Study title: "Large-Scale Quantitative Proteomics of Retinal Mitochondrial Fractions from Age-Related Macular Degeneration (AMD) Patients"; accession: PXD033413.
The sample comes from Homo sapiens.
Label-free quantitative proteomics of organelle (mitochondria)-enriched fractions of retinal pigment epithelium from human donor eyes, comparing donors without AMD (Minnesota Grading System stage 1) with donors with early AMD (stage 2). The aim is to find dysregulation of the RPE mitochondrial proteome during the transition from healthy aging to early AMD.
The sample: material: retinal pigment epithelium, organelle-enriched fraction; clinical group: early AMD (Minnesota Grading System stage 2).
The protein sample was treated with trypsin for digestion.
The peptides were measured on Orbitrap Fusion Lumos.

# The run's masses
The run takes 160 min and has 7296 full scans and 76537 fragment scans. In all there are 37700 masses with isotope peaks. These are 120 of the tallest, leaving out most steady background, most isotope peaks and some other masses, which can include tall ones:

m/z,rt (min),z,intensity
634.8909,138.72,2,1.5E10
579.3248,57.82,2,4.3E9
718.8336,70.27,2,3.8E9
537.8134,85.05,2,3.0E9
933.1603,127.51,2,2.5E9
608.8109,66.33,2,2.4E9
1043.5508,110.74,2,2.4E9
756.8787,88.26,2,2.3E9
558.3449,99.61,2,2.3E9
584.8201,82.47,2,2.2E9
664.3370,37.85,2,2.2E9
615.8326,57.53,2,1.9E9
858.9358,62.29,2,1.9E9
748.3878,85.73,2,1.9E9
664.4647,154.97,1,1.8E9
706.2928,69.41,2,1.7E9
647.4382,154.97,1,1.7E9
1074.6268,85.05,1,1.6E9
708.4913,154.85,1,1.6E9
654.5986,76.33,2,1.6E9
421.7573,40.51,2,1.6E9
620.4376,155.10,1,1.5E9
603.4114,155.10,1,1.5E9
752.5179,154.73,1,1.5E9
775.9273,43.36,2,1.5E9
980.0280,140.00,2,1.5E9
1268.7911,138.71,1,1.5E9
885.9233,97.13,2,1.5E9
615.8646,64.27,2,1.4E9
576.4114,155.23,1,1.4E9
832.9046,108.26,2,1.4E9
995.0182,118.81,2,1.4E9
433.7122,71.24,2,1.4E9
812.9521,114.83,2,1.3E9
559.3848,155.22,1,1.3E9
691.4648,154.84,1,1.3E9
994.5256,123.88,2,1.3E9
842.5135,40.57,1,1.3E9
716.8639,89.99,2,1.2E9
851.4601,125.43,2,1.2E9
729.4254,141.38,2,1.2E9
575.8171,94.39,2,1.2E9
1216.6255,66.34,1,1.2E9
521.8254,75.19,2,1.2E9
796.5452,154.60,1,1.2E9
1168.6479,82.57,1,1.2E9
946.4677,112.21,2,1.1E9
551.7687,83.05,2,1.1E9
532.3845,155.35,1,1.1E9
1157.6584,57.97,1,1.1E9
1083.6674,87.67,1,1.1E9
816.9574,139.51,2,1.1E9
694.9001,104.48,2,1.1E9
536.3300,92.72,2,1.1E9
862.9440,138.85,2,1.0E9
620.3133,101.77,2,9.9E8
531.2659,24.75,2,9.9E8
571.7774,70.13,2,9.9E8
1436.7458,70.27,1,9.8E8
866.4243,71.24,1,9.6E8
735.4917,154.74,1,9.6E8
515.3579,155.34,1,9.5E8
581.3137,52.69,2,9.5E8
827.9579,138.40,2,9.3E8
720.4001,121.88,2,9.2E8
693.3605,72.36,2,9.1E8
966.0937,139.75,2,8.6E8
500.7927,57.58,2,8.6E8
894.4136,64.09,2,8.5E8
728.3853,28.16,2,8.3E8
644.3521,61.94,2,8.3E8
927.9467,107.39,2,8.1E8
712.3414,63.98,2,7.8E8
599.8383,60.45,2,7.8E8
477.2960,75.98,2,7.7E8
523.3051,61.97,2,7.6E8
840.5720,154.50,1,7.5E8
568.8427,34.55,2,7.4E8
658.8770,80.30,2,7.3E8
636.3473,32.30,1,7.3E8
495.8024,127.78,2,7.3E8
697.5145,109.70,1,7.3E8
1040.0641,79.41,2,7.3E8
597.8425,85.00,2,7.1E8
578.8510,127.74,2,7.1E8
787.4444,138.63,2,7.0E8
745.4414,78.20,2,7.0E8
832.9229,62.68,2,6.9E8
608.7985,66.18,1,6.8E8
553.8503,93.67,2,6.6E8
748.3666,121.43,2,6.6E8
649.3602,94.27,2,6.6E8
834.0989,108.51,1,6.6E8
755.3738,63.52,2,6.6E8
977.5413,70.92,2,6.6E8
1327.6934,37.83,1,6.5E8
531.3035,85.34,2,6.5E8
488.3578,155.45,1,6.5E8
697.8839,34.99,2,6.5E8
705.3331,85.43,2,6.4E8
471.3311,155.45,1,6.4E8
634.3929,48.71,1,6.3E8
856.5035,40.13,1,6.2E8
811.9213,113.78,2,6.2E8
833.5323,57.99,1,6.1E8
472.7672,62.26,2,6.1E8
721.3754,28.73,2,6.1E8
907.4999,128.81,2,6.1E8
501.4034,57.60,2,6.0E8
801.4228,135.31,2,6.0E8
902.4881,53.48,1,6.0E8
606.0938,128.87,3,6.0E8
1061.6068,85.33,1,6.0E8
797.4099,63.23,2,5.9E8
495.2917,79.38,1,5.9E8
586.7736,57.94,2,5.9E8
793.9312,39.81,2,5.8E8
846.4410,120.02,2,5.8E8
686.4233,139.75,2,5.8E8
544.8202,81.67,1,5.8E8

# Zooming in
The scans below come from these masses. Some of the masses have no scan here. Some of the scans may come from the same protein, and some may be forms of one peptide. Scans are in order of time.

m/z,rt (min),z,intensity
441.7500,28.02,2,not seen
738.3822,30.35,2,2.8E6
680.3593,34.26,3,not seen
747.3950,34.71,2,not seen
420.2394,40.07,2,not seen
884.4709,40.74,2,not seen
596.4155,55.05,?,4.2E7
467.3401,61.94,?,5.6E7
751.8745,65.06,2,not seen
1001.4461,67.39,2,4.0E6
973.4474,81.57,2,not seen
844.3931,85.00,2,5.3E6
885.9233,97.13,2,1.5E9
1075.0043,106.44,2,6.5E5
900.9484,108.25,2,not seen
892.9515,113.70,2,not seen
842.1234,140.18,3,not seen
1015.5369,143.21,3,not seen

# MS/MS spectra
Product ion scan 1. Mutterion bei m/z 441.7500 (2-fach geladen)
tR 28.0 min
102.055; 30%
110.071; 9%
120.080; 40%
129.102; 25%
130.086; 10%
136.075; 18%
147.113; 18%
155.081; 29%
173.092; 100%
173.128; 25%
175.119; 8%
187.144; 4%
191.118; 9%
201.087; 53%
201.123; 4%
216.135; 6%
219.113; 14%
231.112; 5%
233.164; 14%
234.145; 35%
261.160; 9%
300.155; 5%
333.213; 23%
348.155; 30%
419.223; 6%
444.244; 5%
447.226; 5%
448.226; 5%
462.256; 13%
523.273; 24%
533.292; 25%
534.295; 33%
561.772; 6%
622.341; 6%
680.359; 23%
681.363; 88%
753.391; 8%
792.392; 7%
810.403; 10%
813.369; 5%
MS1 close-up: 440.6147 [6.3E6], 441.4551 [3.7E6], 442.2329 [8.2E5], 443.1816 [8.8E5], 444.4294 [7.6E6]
Best candidate: LFVPNHR (0.90)
Peak annotations: Imm-H (110.07), Imm-F (120.08), y1 (175.12), a2 (233.16), b2 (261.16), y4 (523.27), y5 (622.34)

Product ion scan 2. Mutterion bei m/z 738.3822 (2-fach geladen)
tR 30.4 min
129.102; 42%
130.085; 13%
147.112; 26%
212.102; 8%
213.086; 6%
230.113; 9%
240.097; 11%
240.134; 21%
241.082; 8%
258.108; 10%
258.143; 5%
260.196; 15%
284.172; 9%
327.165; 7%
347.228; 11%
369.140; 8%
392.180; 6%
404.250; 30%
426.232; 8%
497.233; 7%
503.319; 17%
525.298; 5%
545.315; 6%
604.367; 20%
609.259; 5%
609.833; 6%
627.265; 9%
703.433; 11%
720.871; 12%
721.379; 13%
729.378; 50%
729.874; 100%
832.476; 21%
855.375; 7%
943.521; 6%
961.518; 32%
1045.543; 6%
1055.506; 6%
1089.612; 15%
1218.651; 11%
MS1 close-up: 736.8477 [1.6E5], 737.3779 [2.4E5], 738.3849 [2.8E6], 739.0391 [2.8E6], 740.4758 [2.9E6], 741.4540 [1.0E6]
Best candidate: QEEKEEVTVGSLK (0.99)
Peak annotations: y1-H2O (129.10), y1-NH3 (130.09), y1 (147.11), a2 (230.11), b2-H2O (240.10), internal EK-H2O (240.13), b2-NH3 (241.08), b2 (258.11), internal EK (258.14), y2 (260.20), y3 (347.23), b3-H2O (369.14), y4 (404.25), b4-H2O (497.23), y5 (503.32), y10^2+ (545.32), y6 (604.37), y11^2+ (609.83), b5-NH3 (627.27), y7 (703.43), p-H2O^2+ (729.38), p-NH3^2+ (729.87), y8 (832.48), b7-NH3 (855.38), y9 (961.52), y10 (1089.61), y11 (1218.65)

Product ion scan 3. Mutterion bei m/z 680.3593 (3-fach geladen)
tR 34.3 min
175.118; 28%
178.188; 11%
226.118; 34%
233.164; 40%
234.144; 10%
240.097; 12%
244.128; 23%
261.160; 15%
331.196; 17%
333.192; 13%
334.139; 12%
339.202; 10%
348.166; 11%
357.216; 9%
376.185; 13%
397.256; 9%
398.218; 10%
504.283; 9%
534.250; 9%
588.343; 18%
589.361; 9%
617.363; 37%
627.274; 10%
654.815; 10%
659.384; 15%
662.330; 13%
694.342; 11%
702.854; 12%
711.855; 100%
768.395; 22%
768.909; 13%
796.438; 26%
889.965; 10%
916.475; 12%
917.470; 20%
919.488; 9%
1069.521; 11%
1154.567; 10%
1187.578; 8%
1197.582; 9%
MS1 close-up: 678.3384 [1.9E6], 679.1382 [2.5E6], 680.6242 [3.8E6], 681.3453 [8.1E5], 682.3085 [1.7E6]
Best candidate: FLDKLPQQTGDHAGIKDR (0.99)
Peak annotations: y1 (175.12), internal PQ (226.12), a2 (233.16), b4-NH3^2+ (244.13), b2 (261.16), internal LPQ (339.20), b3 (376.19), b4 (504.28), y5 (588.34), b5 (617.36), internal PQQTGD (627.27), y12-NH3^2+ (654.82), y6 (659.38), y13-H2O^2+ (702.85), y13^2+ (711.86), y14^2+ (768.40), y7 (796.44), y16^2+ (889.97), y10 (1069.52), y11 (1197.58)

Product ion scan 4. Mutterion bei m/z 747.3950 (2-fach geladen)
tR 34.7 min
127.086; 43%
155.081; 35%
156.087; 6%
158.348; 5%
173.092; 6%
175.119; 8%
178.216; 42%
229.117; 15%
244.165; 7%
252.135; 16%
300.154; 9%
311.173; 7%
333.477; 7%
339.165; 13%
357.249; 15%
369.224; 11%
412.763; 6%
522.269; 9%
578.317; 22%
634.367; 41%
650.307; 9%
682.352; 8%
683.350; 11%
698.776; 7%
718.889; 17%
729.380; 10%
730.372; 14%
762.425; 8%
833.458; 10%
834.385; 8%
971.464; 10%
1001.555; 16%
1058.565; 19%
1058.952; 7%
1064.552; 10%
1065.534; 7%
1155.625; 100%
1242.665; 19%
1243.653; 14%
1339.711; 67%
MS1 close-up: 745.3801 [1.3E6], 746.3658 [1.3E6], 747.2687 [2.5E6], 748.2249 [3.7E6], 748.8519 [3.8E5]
Best candidate: GPPSPGPAAQPPAPPR (0.99)
Peak annotations: a2 (127.09), b2 (155.08), y1 (175.12), b3 (252.14), a4 (311.17), b4 (339.17), y3 (369.22), internal PGPAAQ (522.27), y12^2+ (578.32), y6 (634.37), y15^2+ (718.89), y7 (762.43), y8 (833.46), y10 (1001.56), y11 (1058.57), y12 (1155.63), y13 (1242.67), y14 (1339.71)

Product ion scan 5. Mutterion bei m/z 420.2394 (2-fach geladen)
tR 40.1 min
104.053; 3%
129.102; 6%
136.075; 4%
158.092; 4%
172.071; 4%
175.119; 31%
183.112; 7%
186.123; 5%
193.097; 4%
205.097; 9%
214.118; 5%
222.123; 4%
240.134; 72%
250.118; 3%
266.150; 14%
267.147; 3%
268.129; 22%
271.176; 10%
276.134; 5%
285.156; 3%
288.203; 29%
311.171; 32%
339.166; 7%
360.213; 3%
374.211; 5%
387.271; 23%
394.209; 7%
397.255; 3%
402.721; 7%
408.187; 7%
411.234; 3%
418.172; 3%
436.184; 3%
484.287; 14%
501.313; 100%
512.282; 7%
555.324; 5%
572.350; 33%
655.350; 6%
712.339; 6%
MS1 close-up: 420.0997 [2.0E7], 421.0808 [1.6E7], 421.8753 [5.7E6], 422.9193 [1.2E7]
Best candidate: GN[Ammonia-loss]LANVIR (0.45)
Peak annotations: y1-NH3 (158.09), y1 (175.12), internal NV-CO (186.12), internal NV (214.12), a3 (240.13), b3-H2O (250.12), b3 (268.13), y2-NH3 (271.18), internal ANV (285.16), y2 (288.20), a4 (311.17), b4 (339.17), y3 (387.27), p-H2O^2+ (411.23), b5-NH3 (436.18), y4-NH3 (484.29), y4 (501.31), y5-NH3 (555.32), y5 (572.35)

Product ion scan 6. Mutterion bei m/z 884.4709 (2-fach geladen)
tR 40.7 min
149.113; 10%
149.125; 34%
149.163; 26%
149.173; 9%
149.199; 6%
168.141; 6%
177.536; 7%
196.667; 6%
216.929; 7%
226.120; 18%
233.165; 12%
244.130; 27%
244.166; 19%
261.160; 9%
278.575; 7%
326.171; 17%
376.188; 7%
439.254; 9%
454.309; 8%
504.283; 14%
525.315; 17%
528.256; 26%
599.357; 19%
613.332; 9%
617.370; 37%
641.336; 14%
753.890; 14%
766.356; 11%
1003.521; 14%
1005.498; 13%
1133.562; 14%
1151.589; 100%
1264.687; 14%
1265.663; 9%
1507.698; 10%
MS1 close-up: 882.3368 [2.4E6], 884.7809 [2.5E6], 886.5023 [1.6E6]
Against scan 3, the neutral mass is about 271.13 Da lighter. The peaks in common include scan 3's b2, b3, b4 and b5. Moved by the same mass: scan 3's y7 to 525.32 (y5 here).
Best candidate: FLDKLPQQTGDHAGIK (0.90)
Peak annotations: internal PQ (226.12), a2 (233.17), internal DK (244.13), b2 (261.16), b3 (376.19), b4 (504.28), y5 (525.32), b5-H2O (599.36), b5 (617.37), y11-H2O (1133.56), y11 (1151.59), y12 (1264.69)

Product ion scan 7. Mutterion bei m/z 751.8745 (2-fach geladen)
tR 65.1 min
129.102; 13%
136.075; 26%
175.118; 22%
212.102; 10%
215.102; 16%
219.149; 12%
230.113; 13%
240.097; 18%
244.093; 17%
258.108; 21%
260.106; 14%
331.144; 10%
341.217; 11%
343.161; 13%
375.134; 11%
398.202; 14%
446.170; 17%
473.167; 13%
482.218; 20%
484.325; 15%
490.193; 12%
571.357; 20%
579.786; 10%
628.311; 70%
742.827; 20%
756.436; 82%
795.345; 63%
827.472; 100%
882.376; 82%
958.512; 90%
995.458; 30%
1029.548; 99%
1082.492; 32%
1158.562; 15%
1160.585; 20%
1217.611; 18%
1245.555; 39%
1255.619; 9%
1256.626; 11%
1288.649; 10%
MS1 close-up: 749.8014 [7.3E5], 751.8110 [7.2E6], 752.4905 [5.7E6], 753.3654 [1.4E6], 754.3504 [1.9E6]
Best candidate: VDAGMAMAGQSPVLR (0.99)
Peak annotations: y1 (175.12), b2 (215.10), internal DAG (244.09), internal AGM (260.11), internal AGMA (331.14), b4 (343.16), internal DAGM (375.13), y4 (484.33), y5 (571.36), y7 (756.44), y8 (827.47), y9 (958.51), y10 (1029.55), y11 (1160.59), y12 (1217.61), y13 (1288.65)

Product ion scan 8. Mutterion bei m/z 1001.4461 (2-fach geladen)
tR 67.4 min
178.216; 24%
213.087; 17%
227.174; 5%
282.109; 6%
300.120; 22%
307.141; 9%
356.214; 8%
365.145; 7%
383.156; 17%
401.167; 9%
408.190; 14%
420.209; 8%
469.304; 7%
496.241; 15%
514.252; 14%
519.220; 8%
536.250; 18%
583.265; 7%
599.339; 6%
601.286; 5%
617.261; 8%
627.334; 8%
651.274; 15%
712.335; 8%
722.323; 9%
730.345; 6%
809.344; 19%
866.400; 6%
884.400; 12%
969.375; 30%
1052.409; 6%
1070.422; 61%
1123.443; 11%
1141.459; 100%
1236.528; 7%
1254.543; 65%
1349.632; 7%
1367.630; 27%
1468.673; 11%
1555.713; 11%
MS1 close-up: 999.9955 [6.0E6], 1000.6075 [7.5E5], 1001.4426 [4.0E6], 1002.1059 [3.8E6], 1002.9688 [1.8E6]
Best candidate: FSPDSTLLATC[Carbamidomethyl]SADQTC[Carbamidomethyl]K (0.99)
Peak annotations: internal PD (213.09), internal LL (227.17), internal SPD-H2O (282.11), internal SPD (300.12), y2 (307.14), internal PDST (401.17), y3 (408.19), internal PDSTL (514.25), y4-NH3 (519.22), y4 (536.25), b6-H2O (617.26), internal PDSTLL (627.33), y5 (651.27), b7-H2O (730.35), y7 (809.34), y16^2+ (884.40), y8 (969.38), y9-H2O (1052.41), y9 (1070.42), y10-H2O (1123.44), y10 (1141.46), y11-H2O (1236.53), y11 (1254.54), y12 (1367.63), y13 (1468.67), y14 (1555.71)

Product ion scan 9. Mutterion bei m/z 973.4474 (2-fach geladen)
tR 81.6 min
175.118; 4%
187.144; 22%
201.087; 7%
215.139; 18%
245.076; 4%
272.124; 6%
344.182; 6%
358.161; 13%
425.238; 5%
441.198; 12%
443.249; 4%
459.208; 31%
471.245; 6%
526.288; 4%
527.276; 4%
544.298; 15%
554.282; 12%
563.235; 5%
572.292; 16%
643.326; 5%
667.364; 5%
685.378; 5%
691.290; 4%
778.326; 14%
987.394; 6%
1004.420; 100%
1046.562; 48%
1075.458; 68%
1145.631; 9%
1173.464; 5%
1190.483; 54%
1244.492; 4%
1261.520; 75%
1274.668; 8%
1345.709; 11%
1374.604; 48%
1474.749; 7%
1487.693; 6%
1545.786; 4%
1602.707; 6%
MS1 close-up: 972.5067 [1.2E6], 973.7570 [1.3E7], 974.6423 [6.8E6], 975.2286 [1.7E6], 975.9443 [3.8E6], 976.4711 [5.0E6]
Best candidate: TLEDILADAPESQNNC[Carbamidomethyl]R (0.99)
Peak annotations: y1 (175.12), a2 (187.14), b2 (215.14), internal ED (245.08), b3 (344.18), internal LED (358.16), b4-H2O (441.20), b4 (459.21), internal LEDI (471.25), a5 (544.30), b5-H2O (554.28), y4 (563.24), b5 (572.29), b6-H2O (667.36), b6 (685.38), y5 (691.29), y6 (778.33), y8-NH3 (987.39), y8 (1004.42), y9 (1075.46), y10-NH3 (1173.46), y10 (1190.48), y11-NH3 (1244.49), y11 (1261.52), y12 (1374.60), y13 (1487.69), y14 (1602.71)

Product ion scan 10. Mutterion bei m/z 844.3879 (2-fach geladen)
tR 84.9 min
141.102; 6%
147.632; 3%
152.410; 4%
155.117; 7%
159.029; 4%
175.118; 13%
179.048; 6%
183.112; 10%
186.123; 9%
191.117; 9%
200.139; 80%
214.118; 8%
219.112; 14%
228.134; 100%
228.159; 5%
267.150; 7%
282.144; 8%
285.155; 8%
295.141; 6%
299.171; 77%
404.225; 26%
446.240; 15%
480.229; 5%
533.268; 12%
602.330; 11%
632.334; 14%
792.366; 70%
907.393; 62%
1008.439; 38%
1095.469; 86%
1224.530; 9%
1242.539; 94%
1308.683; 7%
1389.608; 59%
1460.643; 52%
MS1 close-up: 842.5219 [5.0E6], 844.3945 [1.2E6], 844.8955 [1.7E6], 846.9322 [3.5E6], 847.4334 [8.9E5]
Best candidate: NIAFFSTN[Deamidated]C[Carbamidomethyl]VEGTAR (0.99)
Peak annotations: y1 (175.12), internal AF-CO (191.12), a2 (200.14), internal AF (219.11), b2 (228.13), internal FF-CO (267.15), b3-NH3 (282.14), internal FF (295.14), b3 (299.17), y4 (404.23), b4 (446.24), y5 (533.27), y6 (632.33), y7 (792.37), y8 (907.39), y9 (1008.44), y10 (1095.47), y11-H2O (1224.53), y11 (1242.54), y12 (1389.61), y13 (1460.64)

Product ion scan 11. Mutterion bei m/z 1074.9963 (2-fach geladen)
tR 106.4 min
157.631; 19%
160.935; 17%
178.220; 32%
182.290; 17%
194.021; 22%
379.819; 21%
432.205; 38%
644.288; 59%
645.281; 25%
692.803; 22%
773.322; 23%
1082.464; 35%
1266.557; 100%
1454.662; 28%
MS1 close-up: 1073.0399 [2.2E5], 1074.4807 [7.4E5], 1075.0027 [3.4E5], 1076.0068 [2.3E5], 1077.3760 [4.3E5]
Best candidate: LSSLFFSTPSPPEDPDC[Carbamidomethyl]PR (0.60)
Peak annotations: y3 (432.21), y5 (644.29), y9 (1082.46), y11 (1266.56)

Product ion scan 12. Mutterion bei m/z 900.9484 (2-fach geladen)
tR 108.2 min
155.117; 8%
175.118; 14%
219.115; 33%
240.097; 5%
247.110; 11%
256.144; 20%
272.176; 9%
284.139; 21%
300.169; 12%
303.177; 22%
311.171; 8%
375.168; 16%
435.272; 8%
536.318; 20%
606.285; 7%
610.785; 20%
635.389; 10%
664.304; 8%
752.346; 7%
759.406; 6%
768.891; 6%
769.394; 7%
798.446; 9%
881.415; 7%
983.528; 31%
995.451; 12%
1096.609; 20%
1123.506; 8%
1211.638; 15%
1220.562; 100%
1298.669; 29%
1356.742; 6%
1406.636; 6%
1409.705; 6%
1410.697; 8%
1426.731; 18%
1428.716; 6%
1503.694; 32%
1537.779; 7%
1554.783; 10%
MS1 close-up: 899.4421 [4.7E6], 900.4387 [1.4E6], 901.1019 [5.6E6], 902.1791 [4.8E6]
Best candidate: M[Oxidation]VQQSDLGQYVTFLR (0.99)
Peak annotations: y1 (175.12), a2 (219.12), b2 (247.11), b3-CH4SO (311.17), b3 (375.17), y3 (435.27), y4 (536.32), y5 (635.39), y13-H2O^2+ (768.89), y13-H2O^2+ M+1 (769.39), y6 (798.45), y8 (983.53), y9 (1096.61), y10 (1211.64), y11 (1298.67), y12-NH3 (1409.71), y12-NH3 M+1 (1410.70), y12 (1426.73), y13 (1554.78)

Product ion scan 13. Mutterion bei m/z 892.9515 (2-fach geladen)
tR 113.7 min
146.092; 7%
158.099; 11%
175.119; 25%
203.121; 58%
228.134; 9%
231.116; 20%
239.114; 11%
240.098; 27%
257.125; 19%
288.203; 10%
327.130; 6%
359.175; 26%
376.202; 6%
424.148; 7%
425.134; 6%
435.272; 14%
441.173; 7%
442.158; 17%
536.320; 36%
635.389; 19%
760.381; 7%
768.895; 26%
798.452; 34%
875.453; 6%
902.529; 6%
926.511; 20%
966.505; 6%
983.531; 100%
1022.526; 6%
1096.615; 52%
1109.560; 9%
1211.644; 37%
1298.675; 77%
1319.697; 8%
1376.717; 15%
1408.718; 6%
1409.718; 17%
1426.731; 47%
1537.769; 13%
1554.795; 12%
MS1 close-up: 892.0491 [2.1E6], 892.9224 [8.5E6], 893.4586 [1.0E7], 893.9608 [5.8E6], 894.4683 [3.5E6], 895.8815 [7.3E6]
Against scan 12, this peptide measures about 15.99 Da lighter. Shared peaks include scan 12's y5, y6, y8, y9, y10, y11, y12 and y13. Moved by the same mass: scan 12's b2 to 231.12, b3 to 359.18.
Best candidate: MVQQSDLGQYVTFLR (0.99)
Peak annotations: y1 (175.12), a2 (203.12), internal VQ (228.13), b2 (231.12), internal QQ (257.13), y2 (288.20), b3 (359.18), y3 (435.27), y4 (536.32), y5 (635.39), y13-H2O^2+ (768.90), y6 (798.45), y7 (926.51), y8-NH3 (966.51), y8 (983.53), y9 (1096.62), y10 (1211.64), y11 (1298.68), y12-H2O (1408.72), y12-NH3 (1409.72), y12 (1426.73), y13-NH3 (1537.77), y13 (1554.80)

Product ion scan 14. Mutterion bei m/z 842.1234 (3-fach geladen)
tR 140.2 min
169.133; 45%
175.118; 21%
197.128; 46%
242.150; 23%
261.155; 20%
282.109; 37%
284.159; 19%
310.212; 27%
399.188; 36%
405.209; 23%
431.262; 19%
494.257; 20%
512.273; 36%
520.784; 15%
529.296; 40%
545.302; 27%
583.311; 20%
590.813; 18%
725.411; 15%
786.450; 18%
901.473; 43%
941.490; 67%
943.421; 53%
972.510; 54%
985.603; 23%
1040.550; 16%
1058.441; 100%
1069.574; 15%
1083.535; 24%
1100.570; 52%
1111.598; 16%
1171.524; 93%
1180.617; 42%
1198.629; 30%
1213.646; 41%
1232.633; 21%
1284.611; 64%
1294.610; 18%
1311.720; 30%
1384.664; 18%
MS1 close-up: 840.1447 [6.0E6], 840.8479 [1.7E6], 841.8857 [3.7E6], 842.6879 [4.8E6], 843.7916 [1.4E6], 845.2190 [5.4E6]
Best candidate: KASELPVSEVASILQADLQNGLNK (0.99)
Peak annotations: internal PV-CO (169.13), internal PV (197.13), internal LQ (242.15), y2 (261.16), internal PVS (284.16), internal LPV (310.21), b4-NH3 (399.19), y4 (431.26), b5-NH3 (512.27), b10^2+ (520.78), b5 (529.30), y5 (545.30), internal PVSEVA (583.31), b12-H2O^2+ (590.81), b7 (725.41), y7 (786.45), y8 (901.47), b9 (941.49), y9 (972.51), b10 (1040.55), y10-NH3 (1083.54), y10 (1100.57), b11 (1111.60), b12-H2O (1180.62), b12 (1198.63), y11 (1213.65), b13 (1311.72)

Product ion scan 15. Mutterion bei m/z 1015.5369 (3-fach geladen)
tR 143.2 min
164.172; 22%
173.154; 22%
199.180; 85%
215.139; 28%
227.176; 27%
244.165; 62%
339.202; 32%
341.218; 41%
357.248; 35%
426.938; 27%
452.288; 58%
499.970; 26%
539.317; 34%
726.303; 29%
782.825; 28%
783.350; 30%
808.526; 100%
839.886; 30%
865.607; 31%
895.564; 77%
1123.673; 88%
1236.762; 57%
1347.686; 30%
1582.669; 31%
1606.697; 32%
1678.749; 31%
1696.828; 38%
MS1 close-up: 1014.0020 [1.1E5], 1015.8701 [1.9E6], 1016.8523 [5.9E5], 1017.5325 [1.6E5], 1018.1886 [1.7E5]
Best candidate: LINLDSC[Carbamidomethyl]IDHSYYTLIDLSPVAAILPK (0.90)
Peak annotations: a2 (199.18), internal TL (215.14), b2 (227.18), y2 (244.17), internal PVAA (339.20), b3 (341.22), y3 (357.25), internal PVAAI (452.29), y8 (808.53), b14-NH3^2+ (839.89), y9 (895.56), y11 (1123.67), y12 (1236.76), b14-NH3 (1678.75)

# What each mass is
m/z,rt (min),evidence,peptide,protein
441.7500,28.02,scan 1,LFVPNHR,SELENON
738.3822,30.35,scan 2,QEEKEEVTVGSLK,STING1
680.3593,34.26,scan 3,FLDKLPQQTGDHAGIKDR,STING1
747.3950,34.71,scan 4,GPPSPGPAAQPPAPPR,SELENON
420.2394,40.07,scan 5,GN[Ammonia-loss]LANVIR (only a guess),"SLC25A4 (or a close relative), if the peptide is right"
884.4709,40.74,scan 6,FLDKLPQQTGDHAGIK,STING1
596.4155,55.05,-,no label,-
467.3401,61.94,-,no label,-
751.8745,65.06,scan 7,VDAGMAMAGQSPVLR,PTBP1
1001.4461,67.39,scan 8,FSPDSTLLATC[Carbamidomethyl]SADQTC[Carbamidomethyl]K,MLST8
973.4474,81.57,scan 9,TLEDILADAPESQNNC[Carbamidomethyl]R,STING1
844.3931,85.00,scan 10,NIAFFSTN[Deamidated]C[Carbamidomethyl]VEGTAR,ATP1A1
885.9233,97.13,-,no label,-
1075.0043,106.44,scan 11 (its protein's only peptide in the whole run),LSSLFFSTPSPPEDPDC[Carbamidomethyl]PR (uncertain),"TP53INP2, if the peptide is right (rests on one peptide)"
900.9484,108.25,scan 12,M[Oxidation]VQQSDLGQYVTFLR,ALG2
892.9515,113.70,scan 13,MVQQSDLGQYVTFLR,ALG2
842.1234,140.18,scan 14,KASELPVSEVASILQADLQNGLNK,ATP2C1
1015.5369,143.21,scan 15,LINLDSC[Carbamidomethyl]IDHSYYTLIDLSPVAAILPK,ENPP4

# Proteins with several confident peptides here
- Scans 1 and 4: 2 peptides of Selenoprotein N (SELENON, Q9NZV5). These scans cover residues 10-25 and 331-337 of its 590 residues.
- Scans 2, 3, 6 and 9: 4 peptides of Stimulator of interferon genes protein (STING1, Q86WV6). These scans cover residues 221-238, 294-310 and 335-347 of its 379 residues.